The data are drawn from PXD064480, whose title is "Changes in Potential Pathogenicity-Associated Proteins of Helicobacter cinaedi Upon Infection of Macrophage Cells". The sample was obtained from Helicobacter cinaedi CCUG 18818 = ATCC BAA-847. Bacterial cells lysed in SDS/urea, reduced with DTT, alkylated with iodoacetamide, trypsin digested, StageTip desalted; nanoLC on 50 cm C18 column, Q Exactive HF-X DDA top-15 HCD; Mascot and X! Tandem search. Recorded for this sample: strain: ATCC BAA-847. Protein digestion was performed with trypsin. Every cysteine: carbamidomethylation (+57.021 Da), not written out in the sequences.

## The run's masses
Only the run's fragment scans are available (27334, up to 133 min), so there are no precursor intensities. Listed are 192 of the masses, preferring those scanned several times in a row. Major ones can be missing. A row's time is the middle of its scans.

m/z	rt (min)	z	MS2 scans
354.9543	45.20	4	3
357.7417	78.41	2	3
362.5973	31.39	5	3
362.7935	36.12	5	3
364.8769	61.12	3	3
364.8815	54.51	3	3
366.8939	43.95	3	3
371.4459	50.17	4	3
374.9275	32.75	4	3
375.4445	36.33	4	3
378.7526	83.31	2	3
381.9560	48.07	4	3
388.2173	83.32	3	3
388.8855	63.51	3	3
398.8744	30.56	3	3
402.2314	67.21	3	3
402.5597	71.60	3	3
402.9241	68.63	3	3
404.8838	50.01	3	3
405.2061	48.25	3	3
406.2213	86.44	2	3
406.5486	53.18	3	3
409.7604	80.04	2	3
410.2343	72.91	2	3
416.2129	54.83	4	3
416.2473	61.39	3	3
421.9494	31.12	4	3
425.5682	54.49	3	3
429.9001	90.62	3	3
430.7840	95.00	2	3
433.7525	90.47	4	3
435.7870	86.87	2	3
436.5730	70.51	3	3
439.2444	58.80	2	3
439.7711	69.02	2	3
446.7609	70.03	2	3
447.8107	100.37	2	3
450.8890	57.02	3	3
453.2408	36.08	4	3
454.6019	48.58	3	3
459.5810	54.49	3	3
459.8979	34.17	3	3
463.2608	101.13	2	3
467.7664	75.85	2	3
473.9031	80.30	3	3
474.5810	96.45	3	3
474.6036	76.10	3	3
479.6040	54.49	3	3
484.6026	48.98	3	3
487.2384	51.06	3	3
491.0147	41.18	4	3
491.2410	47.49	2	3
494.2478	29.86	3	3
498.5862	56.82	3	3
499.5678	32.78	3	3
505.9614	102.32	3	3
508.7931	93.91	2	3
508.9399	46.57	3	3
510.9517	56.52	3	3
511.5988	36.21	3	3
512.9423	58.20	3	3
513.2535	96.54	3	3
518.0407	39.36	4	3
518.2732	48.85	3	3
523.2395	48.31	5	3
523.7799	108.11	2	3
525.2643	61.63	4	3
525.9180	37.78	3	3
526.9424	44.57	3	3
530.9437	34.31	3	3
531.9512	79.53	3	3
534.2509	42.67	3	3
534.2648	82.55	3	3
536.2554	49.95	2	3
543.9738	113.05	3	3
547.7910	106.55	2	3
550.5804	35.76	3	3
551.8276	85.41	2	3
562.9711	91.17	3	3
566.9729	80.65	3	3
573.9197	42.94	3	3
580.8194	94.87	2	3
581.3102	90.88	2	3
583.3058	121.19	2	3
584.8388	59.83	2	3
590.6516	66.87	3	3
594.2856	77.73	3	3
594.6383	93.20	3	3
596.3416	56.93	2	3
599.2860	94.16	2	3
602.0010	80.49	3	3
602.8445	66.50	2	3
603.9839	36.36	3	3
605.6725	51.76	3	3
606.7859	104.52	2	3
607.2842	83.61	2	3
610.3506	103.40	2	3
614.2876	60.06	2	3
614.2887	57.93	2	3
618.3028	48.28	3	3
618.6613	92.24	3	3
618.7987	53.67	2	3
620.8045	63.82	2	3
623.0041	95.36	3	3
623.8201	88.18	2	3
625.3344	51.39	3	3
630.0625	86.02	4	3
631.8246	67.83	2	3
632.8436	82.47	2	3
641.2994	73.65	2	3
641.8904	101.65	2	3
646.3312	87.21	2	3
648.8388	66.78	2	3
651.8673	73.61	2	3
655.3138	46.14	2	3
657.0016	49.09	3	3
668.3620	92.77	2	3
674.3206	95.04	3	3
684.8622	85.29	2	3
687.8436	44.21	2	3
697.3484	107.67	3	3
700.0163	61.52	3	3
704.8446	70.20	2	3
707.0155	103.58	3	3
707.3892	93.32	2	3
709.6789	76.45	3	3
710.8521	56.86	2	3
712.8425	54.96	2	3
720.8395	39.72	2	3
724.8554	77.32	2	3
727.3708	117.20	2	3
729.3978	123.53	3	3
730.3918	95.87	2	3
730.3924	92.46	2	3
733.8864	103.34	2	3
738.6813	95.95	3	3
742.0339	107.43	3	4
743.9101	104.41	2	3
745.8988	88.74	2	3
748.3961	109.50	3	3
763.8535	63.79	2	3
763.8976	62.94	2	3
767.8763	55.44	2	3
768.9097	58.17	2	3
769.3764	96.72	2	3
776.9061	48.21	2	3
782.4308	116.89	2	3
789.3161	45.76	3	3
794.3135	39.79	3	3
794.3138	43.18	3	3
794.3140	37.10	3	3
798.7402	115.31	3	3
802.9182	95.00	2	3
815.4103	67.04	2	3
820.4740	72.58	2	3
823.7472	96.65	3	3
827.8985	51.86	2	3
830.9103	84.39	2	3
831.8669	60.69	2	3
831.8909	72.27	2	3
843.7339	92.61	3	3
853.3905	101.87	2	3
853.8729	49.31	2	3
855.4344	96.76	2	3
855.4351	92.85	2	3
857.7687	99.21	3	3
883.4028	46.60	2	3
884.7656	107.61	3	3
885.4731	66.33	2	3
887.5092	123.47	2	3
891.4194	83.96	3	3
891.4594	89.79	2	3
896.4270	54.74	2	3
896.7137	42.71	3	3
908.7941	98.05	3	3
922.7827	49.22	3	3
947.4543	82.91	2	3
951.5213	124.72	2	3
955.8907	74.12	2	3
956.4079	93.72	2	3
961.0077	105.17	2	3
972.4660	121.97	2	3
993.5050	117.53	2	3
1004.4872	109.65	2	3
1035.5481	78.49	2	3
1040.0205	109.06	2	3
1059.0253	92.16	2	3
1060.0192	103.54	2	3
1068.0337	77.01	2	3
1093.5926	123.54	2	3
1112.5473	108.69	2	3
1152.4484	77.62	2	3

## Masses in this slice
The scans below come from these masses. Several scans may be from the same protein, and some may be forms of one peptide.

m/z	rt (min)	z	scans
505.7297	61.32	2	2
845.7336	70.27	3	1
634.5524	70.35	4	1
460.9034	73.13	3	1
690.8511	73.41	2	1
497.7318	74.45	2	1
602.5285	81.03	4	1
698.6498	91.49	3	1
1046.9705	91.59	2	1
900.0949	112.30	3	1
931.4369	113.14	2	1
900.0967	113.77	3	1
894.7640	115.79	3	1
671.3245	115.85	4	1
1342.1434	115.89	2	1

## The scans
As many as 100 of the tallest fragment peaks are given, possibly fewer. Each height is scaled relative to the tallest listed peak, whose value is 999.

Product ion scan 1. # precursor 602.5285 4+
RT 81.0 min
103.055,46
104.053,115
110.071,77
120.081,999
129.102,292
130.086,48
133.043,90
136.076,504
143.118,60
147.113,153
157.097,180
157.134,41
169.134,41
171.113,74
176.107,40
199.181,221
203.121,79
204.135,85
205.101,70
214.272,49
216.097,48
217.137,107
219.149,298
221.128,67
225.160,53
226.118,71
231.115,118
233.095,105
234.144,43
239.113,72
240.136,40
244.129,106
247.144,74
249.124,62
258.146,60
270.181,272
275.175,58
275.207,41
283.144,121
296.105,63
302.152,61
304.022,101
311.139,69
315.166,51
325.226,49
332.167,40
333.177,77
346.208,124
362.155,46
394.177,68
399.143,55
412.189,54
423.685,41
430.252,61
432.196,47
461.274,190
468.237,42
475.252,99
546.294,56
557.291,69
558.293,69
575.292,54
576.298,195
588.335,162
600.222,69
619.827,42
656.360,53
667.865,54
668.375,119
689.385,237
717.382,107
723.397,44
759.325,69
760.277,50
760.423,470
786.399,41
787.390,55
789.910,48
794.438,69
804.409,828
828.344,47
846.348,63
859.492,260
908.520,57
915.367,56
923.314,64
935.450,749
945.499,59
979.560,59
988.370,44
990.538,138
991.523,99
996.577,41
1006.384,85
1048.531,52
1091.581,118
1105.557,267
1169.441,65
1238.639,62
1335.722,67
Peak labels: y1 at 147.113, y2 at 204.135, y3 at 333.177, y4 at 461.274, y5 at 576.298, y6 at 689.385, y7 at 760.423, y8 at 859.492, y8^2 at 430.252, y9 at 990.538, y10 at 1091.581, y10^2 at 546.294, y11 at 1238.639, y11^2 at 619.827, b2 at 247.144, b6 at 759.325, b7 at 846.348, b7^2 at 423.685, b8 at 1006.384, b9 at 1169.441, y1-H2O at 129.102, y1-NH3 at 130.086, y3-H2O at 315.166, y5-H2O at 558.293, b7-H2O at 828.344, b8-H2O at 988.370, a2 at 219.149, int. VA-CO at 143.118, int. VA at 171.113, int. MV-CO at 203.121, int. TM-CO at 205.101, int. FT-CO at 221.128, int. MV at 231.115, int. TM at 233.095, int. TH at 239.113, int. KE-H2O at 240.136, int. DK at 244.129, int. FT at 249.124, int. KE at 258.146, int. YF-CO at 283.144, int. MVA at 302.152, int. YF at 311.139, int. TMV at 332.167, int. YFT-H2O at 394.177, int. THC at 399.143, int. YFT at 412.189, imm(M) at 104.053, imm(H) at 110.071, imm(F) at 120.081, imm(C(cam)) at 133.043, imm(Y) at 136.076
Possible sequences:
#1 FVTHCNSCYFTMVAIDKEGK - 99%
From: Thioesterase family protein (HCCG_01054, A0ABN0BA66)
Probably mixed in: VGIMSELEAQK [z=2] - b2 at 157.097, b3 at 270.181, y3 at 346.208, y4 at 475.252, y5 at 588.335, y6 at 717.382, y7 at 804.409, y8 at 935.450, y9 at 1048.531, y10 at 1105.557

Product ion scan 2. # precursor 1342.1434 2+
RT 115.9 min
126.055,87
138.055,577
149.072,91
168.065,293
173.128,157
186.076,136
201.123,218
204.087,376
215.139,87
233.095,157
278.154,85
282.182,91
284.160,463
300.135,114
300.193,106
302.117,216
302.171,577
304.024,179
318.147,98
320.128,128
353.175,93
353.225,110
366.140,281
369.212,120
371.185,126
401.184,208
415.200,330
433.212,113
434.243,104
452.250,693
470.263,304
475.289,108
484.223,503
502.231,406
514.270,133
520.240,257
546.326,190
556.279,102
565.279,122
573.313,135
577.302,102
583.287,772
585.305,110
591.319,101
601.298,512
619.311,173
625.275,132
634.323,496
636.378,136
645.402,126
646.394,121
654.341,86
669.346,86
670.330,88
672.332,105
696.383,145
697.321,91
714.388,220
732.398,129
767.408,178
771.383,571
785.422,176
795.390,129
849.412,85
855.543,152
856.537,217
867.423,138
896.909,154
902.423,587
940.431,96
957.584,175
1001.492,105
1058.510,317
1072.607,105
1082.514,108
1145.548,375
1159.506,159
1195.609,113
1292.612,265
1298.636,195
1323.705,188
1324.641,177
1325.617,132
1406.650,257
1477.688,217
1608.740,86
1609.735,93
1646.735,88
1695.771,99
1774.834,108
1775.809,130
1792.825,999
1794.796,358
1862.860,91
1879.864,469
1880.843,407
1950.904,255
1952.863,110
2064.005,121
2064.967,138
Peak labels: y2 at 278.154, y5 at 577.302, y6 at 634.323, y7 at 771.383, y8 at 902.423, y9 at 1001.492, y10 at 1058.510, y11 at 1145.548, y12 at 1292.612, y13 at 1406.650, y14 at 1477.688, y15 at 1608.740, y16 at 1695.771, y17 at 1792.825, y17^2 at 896.909, y18 at 1879.864, y18^2 at 940.431, y19 at 1950.904, b2 at 201.123, b3 at 302.171, b4 at 433.212, b5 at 520.240, b6 at 619.311, b7 at 732.398, y17-NH3 at 1775.809, b3-H2O at 284.160, b4-H2O at 415.200, b5-H2O at 502.231, b6-H2O at 601.298, b7-H2O at 714.388, b8-H2O at 785.422, a2 at 173.128, a6 at 591.319, int. LT at 215.139, int. TM at 233.095, int. SVL-H2O at 282.182, int. SVL at 300.193, int. TMS-H2O at 302.117, int. MSV at 318.147, int. TMS at 320.128, int. LASP at 369.212, y15 M+1 at 1609.735
Possible sequences:
#1 SLTMSVLASPSMANFSGVMHGGELMK as its M+1 isotope - 99%
From: Thioesterase family protein (HCCG_01054, A0ABN0BA66)

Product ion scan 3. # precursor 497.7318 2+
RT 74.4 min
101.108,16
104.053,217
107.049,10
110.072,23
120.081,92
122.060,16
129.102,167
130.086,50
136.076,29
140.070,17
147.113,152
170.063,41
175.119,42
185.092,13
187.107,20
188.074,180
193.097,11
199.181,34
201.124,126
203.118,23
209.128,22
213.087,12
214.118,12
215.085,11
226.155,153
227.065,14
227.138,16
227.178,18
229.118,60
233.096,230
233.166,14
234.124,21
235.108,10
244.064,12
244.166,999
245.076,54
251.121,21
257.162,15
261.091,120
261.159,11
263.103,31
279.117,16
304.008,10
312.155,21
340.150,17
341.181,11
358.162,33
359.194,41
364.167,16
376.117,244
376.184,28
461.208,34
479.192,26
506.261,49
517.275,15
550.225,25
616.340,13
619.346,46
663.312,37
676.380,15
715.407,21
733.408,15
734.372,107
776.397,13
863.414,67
Peak labels: y1 at 147.113, y2 at 244.166, y3 at 359.194, y4 at 506.261, y5 at 619.346, y6 at 734.372, y7 at 863.414, b2 at 261.091, b3 at 376.117, y1-H2O at 129.102, y1-NH3 at 130.086, y2-H2O at 226.155, y2-NH3 at 227.138, y3-H2O at 341.181, a2 at 233.096, int. DP-CO at 185.092, int. DI-CO at 201.124, int. DP at 213.087, int. ED-H2O at 227.065, int. DI at 229.118, int. IF-CO at 233.166, int. FD-CO at 235.108, int. ED at 245.076, int. IF at 261.159, int. FD at 263.103, int. EDI-H2O at 340.150, int. EDI at 358.162, int. DIF at 376.184, imm(K) at 101.108, imm(M) at 104.053, imm(F) at 120.081
Possible sequences:
#1 MEDIFDPK - 99%
From: Thioesterase family protein (HCCG_01054, A0ABN0BA66)

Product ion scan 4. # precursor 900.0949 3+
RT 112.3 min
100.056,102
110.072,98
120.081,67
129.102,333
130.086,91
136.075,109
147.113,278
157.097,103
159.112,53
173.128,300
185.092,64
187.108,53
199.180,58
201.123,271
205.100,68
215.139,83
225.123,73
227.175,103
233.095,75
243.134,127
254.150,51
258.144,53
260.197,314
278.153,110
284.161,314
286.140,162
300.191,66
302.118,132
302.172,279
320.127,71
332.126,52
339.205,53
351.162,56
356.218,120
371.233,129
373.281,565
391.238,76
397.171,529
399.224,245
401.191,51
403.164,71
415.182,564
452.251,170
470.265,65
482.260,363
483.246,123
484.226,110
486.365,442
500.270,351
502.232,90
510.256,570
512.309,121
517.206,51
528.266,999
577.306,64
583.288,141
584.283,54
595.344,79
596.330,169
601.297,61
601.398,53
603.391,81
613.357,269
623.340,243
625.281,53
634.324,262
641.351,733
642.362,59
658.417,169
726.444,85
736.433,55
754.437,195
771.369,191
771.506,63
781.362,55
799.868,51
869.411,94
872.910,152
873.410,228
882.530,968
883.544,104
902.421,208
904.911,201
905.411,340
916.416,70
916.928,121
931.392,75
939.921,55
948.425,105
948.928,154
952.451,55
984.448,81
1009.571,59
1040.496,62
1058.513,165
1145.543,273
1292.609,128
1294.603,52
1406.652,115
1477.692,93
Peak labels: y1 at 147.113, y2 at 278.153, y3 at 391.238, y5 at 577.306, y6 at 634.324, y7 at 771.369, y8 at 902.421, y10 at 1058.513, y11 at 1145.543, y14 at 1477.692, y17^2 at 904.911, y18^2 at 948.425, y20^2 at 1040.496, b2 at 201.123, b3 at 302.172, b13 at 1292.609, b14 at 1406.652, y1-H2O at 129.102, y1-NH3 at 130.086, y17-CH4SO^2 at 872.910, y18-NH3^2 at 939.921, b3-H2O at 284.161, b5-H2O at 502.232, b6-H2O at 601.297, a2 at 173.128, int. SVL at 300.191, int. TMS-H2O at 302.118, int. TMS at 320.127, int. PSM[+15.9949] at 332.126, int. PSM[+15.9949]A at 403.164, int. PSM[+15.9949]AN at 517.206, imm(H) at 110.072, imm(F) at 120.081, y17-CH4SO^2 M+1 at 873.410, y17^2 M+1 at 905.411, y18^2 M+1 at 948.928
Possible sequences:
#1 SLTMSVLASPSM[+15.9949]ANFSGVMHGGELMK - 99%
From: Thioesterase family protein (HCCG_01054, A0ABN0BA66)

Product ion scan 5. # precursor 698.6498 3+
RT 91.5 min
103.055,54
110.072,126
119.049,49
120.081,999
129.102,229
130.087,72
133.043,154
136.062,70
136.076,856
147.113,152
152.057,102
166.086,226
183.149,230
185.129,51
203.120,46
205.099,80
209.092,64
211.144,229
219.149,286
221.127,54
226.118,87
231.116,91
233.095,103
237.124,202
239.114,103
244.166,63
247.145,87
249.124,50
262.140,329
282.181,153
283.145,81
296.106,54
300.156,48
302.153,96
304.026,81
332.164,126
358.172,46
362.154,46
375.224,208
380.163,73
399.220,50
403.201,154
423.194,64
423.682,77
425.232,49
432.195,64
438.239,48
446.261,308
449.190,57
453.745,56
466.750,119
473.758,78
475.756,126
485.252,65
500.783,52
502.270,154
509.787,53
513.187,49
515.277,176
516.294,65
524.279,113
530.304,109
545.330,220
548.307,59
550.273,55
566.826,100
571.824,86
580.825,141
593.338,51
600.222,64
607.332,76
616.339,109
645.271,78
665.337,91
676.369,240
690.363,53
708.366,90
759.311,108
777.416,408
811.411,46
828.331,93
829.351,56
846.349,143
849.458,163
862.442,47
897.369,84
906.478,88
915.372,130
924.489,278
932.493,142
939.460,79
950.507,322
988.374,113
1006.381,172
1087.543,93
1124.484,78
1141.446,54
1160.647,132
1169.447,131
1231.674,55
Peak labels: y1 at 147.113, y2 at 262.140, y3 at 375.224, y4 at 446.261, y5 at 545.330, y6 at 676.369, y7 at 777.416, y8 at 924.489, y9 at 1087.543, b2 at 247.145, b4 at 485.252, b5 at 645.271, b6 at 759.311, b6^2 at 380.163, b7 at 846.349, b7^2 at 423.682, b8 at 1006.381, b9 at 1169.447, y1-H2O at 129.102, y1-NH3 at 130.087, y8-H2O at 906.478, y8-H2O^2 at 453.745, y15-NH3^2 at 915.372, b7-H2O at 828.331, b8-H2O at 988.374, a2 at 219.149, int. AI at 185.129, int. MV-CO at 203.120, int. TM-CO at 205.099, int. FT-CO at 221.127, int. MV at 231.116, int. TM at 233.095, int. TH at 239.114, int. FT at 249.124, int. AID at 300.156, int. MVA at 302.153, int. TMV at 332.164, int. VAID at 399.220, int. TMVA at 403.201, int. THCN at 513.187, imm(H) at 110.072, imm(F) at 120.081, imm(C(cam)) at 133.043, imm(Y) at 136.076
Possible sequences:
#1 FVTHCNSCYFTMVAIDK as its M+1 isotope - 99%
From: Thioesterase family protein (HCCG_01054, A0ABN0BA66)

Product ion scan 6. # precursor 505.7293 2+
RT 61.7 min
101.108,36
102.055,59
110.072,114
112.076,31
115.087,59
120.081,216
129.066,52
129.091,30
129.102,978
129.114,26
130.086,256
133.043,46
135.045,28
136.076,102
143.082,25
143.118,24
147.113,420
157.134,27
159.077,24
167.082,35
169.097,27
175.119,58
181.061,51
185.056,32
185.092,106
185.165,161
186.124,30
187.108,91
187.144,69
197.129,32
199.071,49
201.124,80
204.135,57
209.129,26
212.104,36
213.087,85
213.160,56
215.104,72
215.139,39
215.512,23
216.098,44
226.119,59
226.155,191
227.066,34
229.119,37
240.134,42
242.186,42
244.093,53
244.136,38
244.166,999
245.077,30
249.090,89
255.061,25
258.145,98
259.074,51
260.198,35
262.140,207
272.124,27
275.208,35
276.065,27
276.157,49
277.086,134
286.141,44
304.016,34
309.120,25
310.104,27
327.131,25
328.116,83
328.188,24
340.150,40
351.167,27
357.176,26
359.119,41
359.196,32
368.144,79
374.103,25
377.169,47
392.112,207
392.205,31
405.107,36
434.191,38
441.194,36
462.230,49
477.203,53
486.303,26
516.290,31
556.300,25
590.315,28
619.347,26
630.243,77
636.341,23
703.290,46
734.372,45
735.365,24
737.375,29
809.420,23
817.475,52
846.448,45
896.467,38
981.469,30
Compared with scan 3, the neutral mass is about 16.00 Da heavier. Shared peaks include scan 3's y1, y2, y3, y5 and y6. Moved by the same mass: that scan's b2 to 277.086, b3 to 392.112.
Peak labels: y1 at 147.113, y2 at 244.166, y3 at 359.196, y5 at 619.347, y6 at 734.372, b2 at 277.086, b3 at 392.112, y1-H2O at 129.102, y1-NH3 at 130.086, y2-H2O at 226.155, b2-CH4SO at 213.087, b2-H2O at 259.074, b3-CH4SO at 328.116, b3-H2O at 374.103, b6-CH4SO at 703.290, a2 at 249.090, imm(K) at 101.108, imm(E) at 102.055, imm(F) at 120.081
Possible sequences:
#1 M[+15.9949]EDIFDPK - 99%
From: Thioesterase family protein (HCCG_01054, A0ABN0BA66)

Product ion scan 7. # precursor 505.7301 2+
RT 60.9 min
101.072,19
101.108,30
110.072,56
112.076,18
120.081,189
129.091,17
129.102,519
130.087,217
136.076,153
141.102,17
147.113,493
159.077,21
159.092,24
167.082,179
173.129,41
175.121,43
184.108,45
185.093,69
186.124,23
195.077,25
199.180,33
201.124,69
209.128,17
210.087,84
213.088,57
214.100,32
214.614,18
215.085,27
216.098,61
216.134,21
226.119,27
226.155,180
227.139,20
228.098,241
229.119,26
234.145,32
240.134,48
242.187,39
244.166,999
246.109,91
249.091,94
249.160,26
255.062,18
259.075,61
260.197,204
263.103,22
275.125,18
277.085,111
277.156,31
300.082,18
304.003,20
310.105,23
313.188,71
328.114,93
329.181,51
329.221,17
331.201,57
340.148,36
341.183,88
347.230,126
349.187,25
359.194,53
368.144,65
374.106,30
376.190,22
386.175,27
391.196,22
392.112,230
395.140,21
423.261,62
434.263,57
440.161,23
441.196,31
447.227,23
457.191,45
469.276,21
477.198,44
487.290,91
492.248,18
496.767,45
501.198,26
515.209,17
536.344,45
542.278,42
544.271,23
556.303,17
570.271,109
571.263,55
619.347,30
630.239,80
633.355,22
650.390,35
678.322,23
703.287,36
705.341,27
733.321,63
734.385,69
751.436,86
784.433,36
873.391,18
The same precursor as scan 6. Shared peaks include that scan's b2, b3, y1, y2, y3 and y5.
Peak labels: y1 at 147.113, y2 at 244.166, y3 at 359.194, y5 at 619.347, b2 at 277.085, b3 at 392.112, y1-H2O at 129.102, y1-NH3 at 130.087, y2-H2O at 226.155, y2-NH3 at 227.139, y3-H2O at 341.183, b2-CH4SO at 213.088, b2-H2O at 259.075, b3-CH4SO at 328.114, b3-H2O at 374.106, b4-CH4SO at 441.196, a2 at 249.091, int. DIF at 376.190, imm(K) at 101.108, imm(F) at 120.081
Possible sequences:
#1 M[+15.9949]EDIFDPK - 99%
From: Thioesterase family protein (HCCG_01054, A0ABN0BA66)

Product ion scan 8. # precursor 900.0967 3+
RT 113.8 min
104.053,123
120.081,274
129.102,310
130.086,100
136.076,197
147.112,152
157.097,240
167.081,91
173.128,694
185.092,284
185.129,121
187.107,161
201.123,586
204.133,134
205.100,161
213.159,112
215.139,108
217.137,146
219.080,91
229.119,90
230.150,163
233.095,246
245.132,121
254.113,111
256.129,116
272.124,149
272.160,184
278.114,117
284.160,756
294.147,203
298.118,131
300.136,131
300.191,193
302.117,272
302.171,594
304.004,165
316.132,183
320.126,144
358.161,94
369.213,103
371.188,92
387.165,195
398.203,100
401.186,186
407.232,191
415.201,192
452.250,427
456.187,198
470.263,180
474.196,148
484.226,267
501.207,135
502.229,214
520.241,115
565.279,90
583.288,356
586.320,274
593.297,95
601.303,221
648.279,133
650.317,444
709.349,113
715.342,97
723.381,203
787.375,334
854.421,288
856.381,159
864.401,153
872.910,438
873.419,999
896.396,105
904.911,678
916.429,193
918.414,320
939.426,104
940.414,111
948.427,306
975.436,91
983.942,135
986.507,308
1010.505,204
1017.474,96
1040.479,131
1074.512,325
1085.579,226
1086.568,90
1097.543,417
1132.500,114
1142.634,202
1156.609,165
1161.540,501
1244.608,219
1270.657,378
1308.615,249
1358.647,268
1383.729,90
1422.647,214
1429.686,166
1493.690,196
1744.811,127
Same precursor as scan 4. A modification may sit on another residue here, which would move the fragments between the two sites. Shared peaks include scan 4's b2, b3, y1, y17^2, y18^2 and y20^2.
Peak labels: y1 at 147.112, y2 at 294.147, y3 at 407.232, y5 at 593.297, y6 at 650.317, y7 at 787.375, y8 at 918.414, y9 at 1017.474, y10 at 1074.512, y11 at 1161.540, y12 at 1308.615, y13 at 1422.647, y14 at 1493.690, y16^2 at 856.381, y17^2 at 904.911, y18^2 at 948.427, y19^2 at 983.942, y20^2 at 1040.479, b2 at 201.123, b3 at 302.171, b5 at 520.241, y1-H2O at 129.102, y1-NH3 at 130.086, y2-CH4SO at 230.150, y6-CH4SO at 586.320, y7-CH4SO at 723.381, y8-CH4SO at 854.421, y10-CH4SO at 1010.505, y11-CH4SO at 1097.543, y12-CH4SO at 1244.608, y13-CH4SO at 1358.647, y14-CH4SO at 1429.686, y17-CH4SO at 1744.811, y17-CH4SO^2 at 872.910, y17-NH3^2 at 896.396, y18-CH4SO^2 at 916.429, y18-H2O^2 at 939.426, y19-NH3^2 at 975.436, b3-H2O at 284.160, b4-H2O at 415.201, b5-H2O at 502.229, b6-H2O at 601.303, a2 at 173.128, int. GV at 157.097, int. SP-H2O at 167.081, int. SP at 185.092, int. LA at 185.129, int. SV at 187.107, int. TM-CO at 205.100, int. VL at 213.159, int. LT at 215.139, int. MS at 219.080, int. TM at 233.095, int. SPS-H2O at 254.113, int. ASP at 256.129, int. SPS at 272.124, int. LAS at 272.160, int. SVL at 300.191, int. TMS-H2O at 302.117, int. PSM at 316.132, int. TMS at 320.126, int. LASP at 369.213, int. PSMANF at 648.279, imm(M) at 104.053, imm(F) at 120.081
Possible sequences:
#1 SLTMSVLASPSMANFSGVMHGGELM[+15.9949]K - 99%
From: Thioesterase family protein (HCCG_01054, A0ABN0BA66)

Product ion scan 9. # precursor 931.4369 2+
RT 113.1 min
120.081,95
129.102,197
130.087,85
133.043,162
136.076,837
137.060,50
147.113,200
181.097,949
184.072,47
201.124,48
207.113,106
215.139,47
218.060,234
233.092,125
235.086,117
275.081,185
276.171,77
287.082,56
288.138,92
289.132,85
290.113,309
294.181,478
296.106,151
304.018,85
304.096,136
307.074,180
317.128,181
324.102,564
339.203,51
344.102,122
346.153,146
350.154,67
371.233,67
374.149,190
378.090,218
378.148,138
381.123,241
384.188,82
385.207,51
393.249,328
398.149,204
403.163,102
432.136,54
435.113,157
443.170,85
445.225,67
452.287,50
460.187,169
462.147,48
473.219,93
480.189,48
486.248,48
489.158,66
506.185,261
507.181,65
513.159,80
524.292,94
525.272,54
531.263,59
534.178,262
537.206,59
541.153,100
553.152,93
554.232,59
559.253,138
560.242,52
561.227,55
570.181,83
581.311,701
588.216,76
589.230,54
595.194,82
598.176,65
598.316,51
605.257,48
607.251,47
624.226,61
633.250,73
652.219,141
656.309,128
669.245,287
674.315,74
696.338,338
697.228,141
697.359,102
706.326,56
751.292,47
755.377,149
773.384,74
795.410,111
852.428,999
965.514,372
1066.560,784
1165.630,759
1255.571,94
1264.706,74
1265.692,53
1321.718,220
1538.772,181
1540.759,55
Peak labels: y1 at 147.113, y2 at 294.181, y3 at 393.249, y4 at 524.292, y5 at 581.311, y6 at 696.338, y7 at 795.410, y8 at 852.428, y9 at 965.514, y10 at 1066.560, y11 at 1165.630, y12 at 1264.706, y13 at 1321.718, y15 at 1538.772, b2 at 324.102, b3 at 381.123, b4 at 541.153, b5 at 598.176, y1-H2O at 129.102, y1-NH3 at 130.087, y2-H2O at 276.171, y10-NH3^2 at 525.272, a2 at 296.106, a4 at 513.159, a5 at 570.181, int. VT at 201.124, int. TI at 215.139, int. CG at 218.060, int. GCG at 275.081, int. GMV at 288.138, int. DGM at 304.096, int. CGV at 317.128, int. GCGV at 374.149, int. CGC at 378.090, int. IGVD at 385.207, int. VDGM at 403.163, int. CGCG at 435.113, imm(F) at 120.081, imm(C(cam)) at 133.043, imm(Y) at 136.076
Possible sequences:
#1 YCGCGVVTIGVDGMVFK - 99%
From: Thioesterase family protein (HCCG_01054, A0ABN0BA66)

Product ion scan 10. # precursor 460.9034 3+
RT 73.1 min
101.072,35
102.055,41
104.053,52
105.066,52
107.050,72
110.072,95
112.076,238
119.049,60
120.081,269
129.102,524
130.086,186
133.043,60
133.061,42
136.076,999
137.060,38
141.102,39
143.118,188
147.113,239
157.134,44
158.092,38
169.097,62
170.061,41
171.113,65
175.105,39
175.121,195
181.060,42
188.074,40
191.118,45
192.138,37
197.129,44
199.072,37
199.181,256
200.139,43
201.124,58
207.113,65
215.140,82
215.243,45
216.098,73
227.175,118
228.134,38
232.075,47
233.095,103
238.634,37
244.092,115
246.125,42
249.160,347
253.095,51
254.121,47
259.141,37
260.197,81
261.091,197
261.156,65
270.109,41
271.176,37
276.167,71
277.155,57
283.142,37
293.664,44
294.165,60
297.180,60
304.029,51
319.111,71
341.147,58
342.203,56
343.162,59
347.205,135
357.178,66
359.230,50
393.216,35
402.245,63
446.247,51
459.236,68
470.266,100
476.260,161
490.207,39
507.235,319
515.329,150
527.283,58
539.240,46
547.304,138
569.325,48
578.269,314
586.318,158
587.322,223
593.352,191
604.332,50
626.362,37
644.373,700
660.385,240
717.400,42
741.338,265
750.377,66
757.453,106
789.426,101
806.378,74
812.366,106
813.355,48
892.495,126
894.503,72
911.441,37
Peak labels: y1 at 175.121, y2 at 276.167, y3 at 347.205, y4 at 507.235, y4^2 at 254.121, y5 at 578.269, y6 at 741.338, y7 at 812.366, y8 at 911.441, b2 at 227.175, b3 at 342.203, b4 at 470.266, b5 at 569.325, y1-NH3 at 158.092, y2-NH3 at 259.141, y4-NH3 at 490.207, a2 at 199.181, int. DQV at 343.162, int. LDQ at 357.178, imm(Q) at 101.072, imm(C(cam)) at 133.043, imm(Y) at 136.076
Possible sequences:
#1 LLDQVAYACATR - 99%
From: Thioesterase family protein (HCCG_01054, A0ABN0BA66)

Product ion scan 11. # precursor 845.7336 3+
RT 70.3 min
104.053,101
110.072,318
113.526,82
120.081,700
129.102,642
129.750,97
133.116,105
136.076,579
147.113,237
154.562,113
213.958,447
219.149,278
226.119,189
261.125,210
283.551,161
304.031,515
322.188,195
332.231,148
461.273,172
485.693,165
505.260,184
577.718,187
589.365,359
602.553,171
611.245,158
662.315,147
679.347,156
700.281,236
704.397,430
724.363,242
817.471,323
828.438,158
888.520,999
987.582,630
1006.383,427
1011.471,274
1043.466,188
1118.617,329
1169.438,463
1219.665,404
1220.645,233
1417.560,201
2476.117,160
Relative to scan 1, the neutral mass is about 128.09 Da heavier. Recurring here: scan 1's b8, b9 and y1. Moved by the same mass: scan 1's y2 to 332.231 (y3 here), y3 to 461.273 (y4 here), y4 to 589.365 (y5 here), y5 to 704.397 (y6 here), y6 to 817.471 (y7 here).
Peak labels: y1 at 147.113, y3 at 332.231, y4 at 461.273, y5 at 589.365, y6 at 704.397, y7 at 817.471, y8 at 888.520, y9 at 987.582, y10 at 1118.617, y11 at 1219.665, b8 at 1006.383, b9 at 1169.438, b11 at 1417.560, y1-H2O at 129.102, b11-H2O^2 at 700.281, a2 at 219.149, imm(M) at 104.053, imm(H) at 110.072, imm(F) at 120.081, imm(Y) at 136.076
Possible sequences:
#1 FVTHCNSCYFTMVAIDKEGKK - 99%
From: Thioesterase family protein (HCCG_01054, A0ABN0BA66)

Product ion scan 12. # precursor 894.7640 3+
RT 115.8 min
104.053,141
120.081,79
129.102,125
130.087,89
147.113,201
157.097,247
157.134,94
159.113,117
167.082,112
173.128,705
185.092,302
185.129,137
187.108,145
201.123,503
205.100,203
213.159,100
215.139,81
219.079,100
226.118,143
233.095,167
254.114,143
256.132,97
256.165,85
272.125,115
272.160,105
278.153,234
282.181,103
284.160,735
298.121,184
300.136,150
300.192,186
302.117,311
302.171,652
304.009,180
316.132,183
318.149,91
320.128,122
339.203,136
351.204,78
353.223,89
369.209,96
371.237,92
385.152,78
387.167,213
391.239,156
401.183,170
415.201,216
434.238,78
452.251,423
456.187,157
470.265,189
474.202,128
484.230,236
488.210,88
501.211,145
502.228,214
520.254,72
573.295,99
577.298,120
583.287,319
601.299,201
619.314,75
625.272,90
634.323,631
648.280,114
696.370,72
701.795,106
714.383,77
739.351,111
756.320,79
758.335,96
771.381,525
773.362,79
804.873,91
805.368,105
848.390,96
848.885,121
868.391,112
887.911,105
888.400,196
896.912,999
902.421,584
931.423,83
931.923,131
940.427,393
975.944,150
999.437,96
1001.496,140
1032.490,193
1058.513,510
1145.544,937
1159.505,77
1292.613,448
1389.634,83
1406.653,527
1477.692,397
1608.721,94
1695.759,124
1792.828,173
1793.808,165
Relative to scan 4, the neutral mass is about 15.99 Da lighter. Recurring here: that scan's y3, y5, y6, y7, y8, y10, y11 and y14. Moved by the same mass, divided by the ion's charge: scan 4's y17^2 to 896.912, y18^2 to 940.427, y20^2 to 1032.490.
Peak labels: y1 at 147.113, y2 at 278.153, y3 at 391.239, y5 at 577.298, y6 at 634.323, y7 at 771.381, y8 at 902.421, y9 at 1001.496, y10 at 1058.513, y11 at 1145.544, y12 at 1292.613, y13 at 1406.653, y14 at 1477.692, y14^2 at 739.351, y15 at 1608.721, y15^2 at 804.873, y16 at 1695.759, y16^2 at 848.390, y17 at 1792.828, y17^2 at 896.912, y18^2 at 940.427, y19^2 at 975.944, y20^2 at 1032.490, b2 at 201.123, b3 at 302.171, b6 at 619.314, y1-H2O at 129.102, y1-NH3 at 130.087, y13-NH3 at 1389.634, y17-H2O^2 at 887.911, y17-NH3^2 at 888.400, y18-H2O^2 at 931.423, y18-NH3^2 at 931.923, b3-H2O at 284.160, b4-H2O at 415.201, b5-H2O at 502.228, b6-H2O at 601.299, b7-H2O at 714.383, a2 at 173.128, int. GV at 157.097, int. LA-CO at 157.134, int. SV-CO at 159.113, int. SP-H2O at 167.082, int. SP at 185.092, int. LA at 185.129, int. SV at 187.108, int. TM-CO at 205.100, int. VL at 213.159, int. LT at 215.139, int. MS at 219.079, int. TM at 233.095, int. SPS-H2O at 254.114, int. SPS at 272.125, int. LAS at 272.160, int. SVL-H2O at 282.181, int. PSM-H2O at 298.121, int. MSV-H2O at 300.136, int. SVL at 300.192, int. TMS-H2O at 302.117, int. PSM at 316.132, int. MSV at 318.149, int. TMS at 320.128, int. PSMA at 387.167, int. PSMAN at 501.211, int. PSMANF at 648.280, imm(M) at 104.053, imm(F) at 120.081, y15^2 M+1 at 805.368, y16^2 M+1 at 848.885
Possible sequences:
#1 SLTMSVLASPSMANFSGVMHGGELMK - 99%
From: Thioesterase family protein (HCCG_01054, A0ABN0BA66)

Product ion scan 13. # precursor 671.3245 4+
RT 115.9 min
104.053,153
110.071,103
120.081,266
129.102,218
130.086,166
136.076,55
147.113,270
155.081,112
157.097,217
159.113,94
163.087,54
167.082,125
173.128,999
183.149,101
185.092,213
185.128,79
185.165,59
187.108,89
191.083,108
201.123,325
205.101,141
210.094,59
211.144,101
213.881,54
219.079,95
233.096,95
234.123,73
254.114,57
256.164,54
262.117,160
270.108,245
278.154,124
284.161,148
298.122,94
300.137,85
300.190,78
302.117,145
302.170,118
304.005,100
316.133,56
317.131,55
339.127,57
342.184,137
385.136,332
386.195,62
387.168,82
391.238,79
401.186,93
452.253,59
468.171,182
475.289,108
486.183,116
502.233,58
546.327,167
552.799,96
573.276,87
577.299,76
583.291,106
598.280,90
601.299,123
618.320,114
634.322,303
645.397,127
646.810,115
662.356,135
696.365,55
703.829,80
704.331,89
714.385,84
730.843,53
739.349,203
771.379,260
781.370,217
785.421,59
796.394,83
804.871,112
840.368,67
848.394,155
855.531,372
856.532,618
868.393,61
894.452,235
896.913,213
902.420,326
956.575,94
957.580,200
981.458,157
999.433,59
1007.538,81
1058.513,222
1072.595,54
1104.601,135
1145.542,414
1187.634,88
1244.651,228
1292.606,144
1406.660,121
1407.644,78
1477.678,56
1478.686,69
Same neutral mass as scan 12, at another charge and at about the same time. The peaks in common include that scan's y11, y12, y13, y14, y14^2, y15^2, y16^2 and y17^2.
Peak labels: y1 at 147.113, y2 at 278.154, y3 at 391.238, y5 at 577.299, y6 at 634.322, y7 at 771.379, y7^2 at 386.195, y8 at 902.420, y10 at 1058.513, y11 at 1145.542, y11^2 at 573.276, y12 at 1292.606, y12^2 at 646.810, y13 at 1406.660, y13^2 at 703.829, y14 at 1477.678, y14^2 at 739.349, y15^2 at 804.871, y16^2 at 848.394, y17^2 at 896.913, y17^3 at 598.280, b2 at 201.123, b3 at 302.170, y1-H2O at 129.102, y1-NH3 at 130.086, y14-NH3^2 at 730.843, b3-H2O at 284.161, b5-H2O at 502.233, b6-H2O at 601.299, b7-H2O at 714.385, b8-H2O at 785.421, a2 at 173.128, int. GV at 157.097, int. SV-CO at 159.113, int. SP-H2O at 167.082, int. SP at 185.092, int. LA at 185.128, int. SV at 187.108, int. MS-CO at 191.083, int. TM-CO at 205.101, int. MS at 219.079, int. TM at 233.096, int. NF-CO at 234.123, int. NF at 262.117, int. PSM-H2O at 298.122, int. SVL at 300.190, int. PSM at 316.133, int. PSMA at 387.168, imm(M) at 104.053, imm(H) at 110.071, imm(F) at 120.081, y13^2 M+1 at 704.331, y14 M+1 at 1478.686
Possible sequences:
#1 SLTMSVLASPSMANFSGVMHGGELMK - 99%
From: Thioesterase family protein (HCCG_01054, A0ABN0BA66)

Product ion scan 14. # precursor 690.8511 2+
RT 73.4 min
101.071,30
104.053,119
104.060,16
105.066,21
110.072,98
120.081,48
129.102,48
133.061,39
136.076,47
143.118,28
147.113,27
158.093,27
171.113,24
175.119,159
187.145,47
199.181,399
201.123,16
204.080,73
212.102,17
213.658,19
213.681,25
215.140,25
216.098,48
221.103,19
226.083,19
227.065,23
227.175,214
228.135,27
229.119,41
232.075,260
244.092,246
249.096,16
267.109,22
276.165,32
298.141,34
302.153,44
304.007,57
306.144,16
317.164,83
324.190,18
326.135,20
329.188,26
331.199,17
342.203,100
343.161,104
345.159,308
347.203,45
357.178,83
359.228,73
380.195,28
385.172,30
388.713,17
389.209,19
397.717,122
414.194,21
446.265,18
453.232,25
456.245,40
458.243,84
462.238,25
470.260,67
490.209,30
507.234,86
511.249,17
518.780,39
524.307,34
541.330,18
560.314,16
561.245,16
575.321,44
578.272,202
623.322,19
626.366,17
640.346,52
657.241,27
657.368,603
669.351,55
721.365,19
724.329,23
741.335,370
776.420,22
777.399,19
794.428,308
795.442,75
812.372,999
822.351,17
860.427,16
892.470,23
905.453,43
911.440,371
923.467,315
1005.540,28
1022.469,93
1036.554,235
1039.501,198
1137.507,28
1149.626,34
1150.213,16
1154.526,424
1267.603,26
Same neutral mass as scan 10, at another charge and at about the same time. The peaks in common include scan 10's y1, y2, y3, y4, y5, y6, y7 and y8.
Peak labels: y1 at 175.119, y2 at 276.165, y3 at 347.203, y4 at 507.234, y5 at 578.272, y6 at 741.335, y7 at 812.372, y8 at 911.440, y9 at 1039.501, y10 at 1154.526, y11 at 1267.603, b2 at 227.175, b3 at 342.203, b4 at 470.260, y1-NH3 at 158.093, y4-NH3 at 490.209, y5-NH3 at 561.245, y9-NH3 at 1022.469, y9-H2O^2 at 511.249, y10-NH3 at 1137.507, b3-H2O at 324.190, b4-NH3 at 453.232, a2 at 199.181, int. VA-CO at 143.118, int. VA at 171.113, int. LD-CO at 201.123, int. AC-CO at 204.080, int. DQ-CO at 216.098, int. QV at 228.135, int. LD at 229.119, int. AC at 232.075, int. DQ at 244.092, int. AYA at 306.144, int. DQV at 343.161, int. LDQ at 357.178, int. LDQV at 456.245, int. QVAY at 462.238, imm(Q) at 101.071, imm(Y) at 136.076
Possible sequences:
#1 LLDQVAYACATR - 99%
From: Thioesterase family protein (HCCG_01054, A0ABN0BA66)

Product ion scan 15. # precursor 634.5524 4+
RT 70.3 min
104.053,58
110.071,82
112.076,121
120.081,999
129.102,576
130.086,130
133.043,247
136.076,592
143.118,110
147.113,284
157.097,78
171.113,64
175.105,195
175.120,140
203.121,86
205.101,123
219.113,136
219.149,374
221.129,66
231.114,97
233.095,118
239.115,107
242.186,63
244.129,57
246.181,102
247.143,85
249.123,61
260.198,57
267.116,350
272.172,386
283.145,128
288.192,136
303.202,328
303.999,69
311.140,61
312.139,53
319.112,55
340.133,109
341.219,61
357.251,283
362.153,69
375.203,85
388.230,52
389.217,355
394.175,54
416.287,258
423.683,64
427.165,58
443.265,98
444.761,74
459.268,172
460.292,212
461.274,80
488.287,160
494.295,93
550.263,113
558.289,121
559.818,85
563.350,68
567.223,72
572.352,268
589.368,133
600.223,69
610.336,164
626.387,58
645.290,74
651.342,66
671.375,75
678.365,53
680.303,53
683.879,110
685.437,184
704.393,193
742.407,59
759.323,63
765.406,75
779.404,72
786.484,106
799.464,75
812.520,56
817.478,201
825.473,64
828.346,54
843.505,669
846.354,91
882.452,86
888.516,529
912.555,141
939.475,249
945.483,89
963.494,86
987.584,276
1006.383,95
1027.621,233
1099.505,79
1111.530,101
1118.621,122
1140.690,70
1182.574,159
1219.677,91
Same neutral mass as scan 11, in a different charge state and at about the same time. The peaks in common include scan 11's y4, y5, y6, y7, y8, y9, y10 and y11.
Peak labels: y1 at 147.113, y4 at 461.274, y5 at 589.368, y6 at 704.393, y7 at 817.478, y8 at 888.516, y8^2 at 444.761, y9 at 987.584, y9^2 at 494.295, y10 at 1118.621, y10^2 at 559.818, y11 at 1219.677, y11^2 at 610.336, y12^2 at 683.879, y13^2 at 765.406, b2 at 247.143, b5 at 645.290, b6 at 759.323, b7 at 846.354, b7^2 at 423.683, b8 at 1006.383, y1-H2O at 129.102, y1-NH3 at 130.086, y4-H2O at 443.265, y7-H2O at 799.464, b7-H2O at 828.346, a2 at 219.149, imm(M) at 104.053, imm(H) at 110.071, imm(F) at 120.081, imm(C(cam)) at 133.043, imm(Y) at 136.076
Possible sequences:
#1 FVTHCNSCYFTMVAIDKEGKK - 99%
From: Thioesterase family protein (HCCG_01054, A0ABN0BA66)
Probably mixed in: KLSQTLQIPLK [z=2] - b2 at 242.186, y2 at 260.198, y3 at 357.251, y7 at 812.520, b8 at 912.555, y9 at 1027.621

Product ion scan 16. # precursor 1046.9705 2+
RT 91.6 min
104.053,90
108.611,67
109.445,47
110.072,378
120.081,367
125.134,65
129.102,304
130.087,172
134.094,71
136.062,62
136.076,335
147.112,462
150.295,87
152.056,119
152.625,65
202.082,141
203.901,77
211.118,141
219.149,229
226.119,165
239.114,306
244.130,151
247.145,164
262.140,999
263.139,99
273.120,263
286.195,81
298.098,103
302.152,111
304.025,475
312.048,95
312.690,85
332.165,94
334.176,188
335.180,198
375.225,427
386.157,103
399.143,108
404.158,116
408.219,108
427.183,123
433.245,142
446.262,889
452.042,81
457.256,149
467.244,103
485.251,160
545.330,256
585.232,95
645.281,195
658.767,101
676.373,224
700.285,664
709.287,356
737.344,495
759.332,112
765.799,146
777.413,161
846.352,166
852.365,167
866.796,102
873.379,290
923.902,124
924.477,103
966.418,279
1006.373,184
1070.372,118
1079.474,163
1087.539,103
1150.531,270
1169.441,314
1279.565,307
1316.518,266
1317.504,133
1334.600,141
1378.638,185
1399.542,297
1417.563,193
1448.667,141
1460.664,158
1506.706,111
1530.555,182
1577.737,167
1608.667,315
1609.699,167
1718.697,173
Against scan 1, this peptide measures about 314.16 Da lighter. Shared peaks include that scan's b2, b6, b7, b8, b9 and y1. Moved by the same mass: that scan's y5 to 262.140 (y2 here), y6 to 375.225 (y3 here), y7 to 446.262 (y4 here), y8 to 545.330 (y5 here), y9 to 676.373 (y6 here).
Peak labels: y1 at 147.112, y2 at 262.140, y3 at 375.225, y4 at 446.262, y5 at 545.330, y6 at 676.373, y7 at 777.413, y8 at 924.477, y9 at 1087.539, y11 at 1334.600, y12 at 1448.667, y13 at 1608.667, y14^2 at 873.379, y15^2 at 923.902, b2 at 247.145, b4 at 485.251, b5 at 645.281, b6 at 759.332, b7 at 846.352, b8 at 1006.373, b9 at 1169.441, b9^2 at 585.232, b10 at 1316.518, b10^2 at 658.767, b11 at 1417.563, b11^2 at 709.287, b14 at 1718.697, y1-H2O at 129.102, y1-NH3 at 130.087, y2-H2O at 244.130, b4-H2O at 467.244, b11-H2O at 1399.542, b11-H2O^2 at 700.285, b12-H2O^2 at 765.799, a2 at 219.149, a4 at 457.256, int. NS at 202.082, int. TH-CO at 211.118, int. TH at 239.114, int. HC at 298.098, int. MVA at 302.152, int. TMV at 332.165, int. THC at 399.143, imm(M) at 104.053, imm(H) at 110.072, imm(F) at 120.081, imm(Y) at 136.076
Possible sequences:
#1 FVTHCNSCYFTMVAIDK - 99%
From: Thioesterase family protein (HCCG_01054, A0ABN0BA66)

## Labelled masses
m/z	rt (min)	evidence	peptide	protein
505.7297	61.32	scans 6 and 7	M[+15.9949]EDIFDPK	Thioesterase family protein (A0ABN0BA66)
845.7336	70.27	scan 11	FVTHCNSCYFTMVAIDKEGKK	Thioesterase family protein (A0ABN0BA66)
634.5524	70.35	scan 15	FVTHCNSCYFTMVAIDKEGKK	Thioesterase family protein (A0ABN0BA66)
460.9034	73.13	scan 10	LLDQVAYACATR	Thioesterase family protein (A0ABN0BA66)
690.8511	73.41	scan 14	LLDQVAYACATR	Thioesterase family protein (A0ABN0BA66)
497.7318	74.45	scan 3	MEDIFDPK	Thioesterase family protein (A0ABN0BA66)
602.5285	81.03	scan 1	FVTHCNSCYFTMVAIDKEGK	Thioesterase family protein (A0ABN0BA66)
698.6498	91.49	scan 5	FVTHCNSCYFTMVAIDK as its M+1 isotope	Thioesterase family protein (A0ABN0BA66)
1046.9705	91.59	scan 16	FVTHCNSCYFTMVAIDK	Thioesterase family protein (A0ABN0BA66)
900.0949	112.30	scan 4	SLTMSVLASPSM[+15.9949]ANFSGVMHGGELMK	Thioesterase family protein (A0ABN0BA66)
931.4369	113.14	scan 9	YCGCGVVTIGVDGMVFK	Thioesterase family protein (A0ABN0BA66)
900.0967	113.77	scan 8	SLTMSVLASPSMANFSGVMHGGELM[+15.9949]K	Thioesterase family protein (A0ABN0BA66)
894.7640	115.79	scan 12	SLTMSVLASPSMANFSGVMHGGELMK	Thioesterase family protein (A0ABN0BA66)
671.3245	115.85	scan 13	SLTMSVLASPSMANFSGVMHGGELMK	Thioesterase family protein (A0ABN0BA66)
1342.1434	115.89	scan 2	SLTMSVLASPSMANFSGVMHGGELMK as its M+1 isotope	Thioesterase family protein (A0ABN0BA66)

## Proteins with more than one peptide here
- Scans 1, 2, 3, 4, 5, 6, 7, 8, 9, 10, 11, 12, 13, 14, 15 and 16: 7 peptides of Thioesterase family protein (HCCG_01054, A0ABN0BA66). These scans cover residues 14-76 and 114-134 of its 167 residues.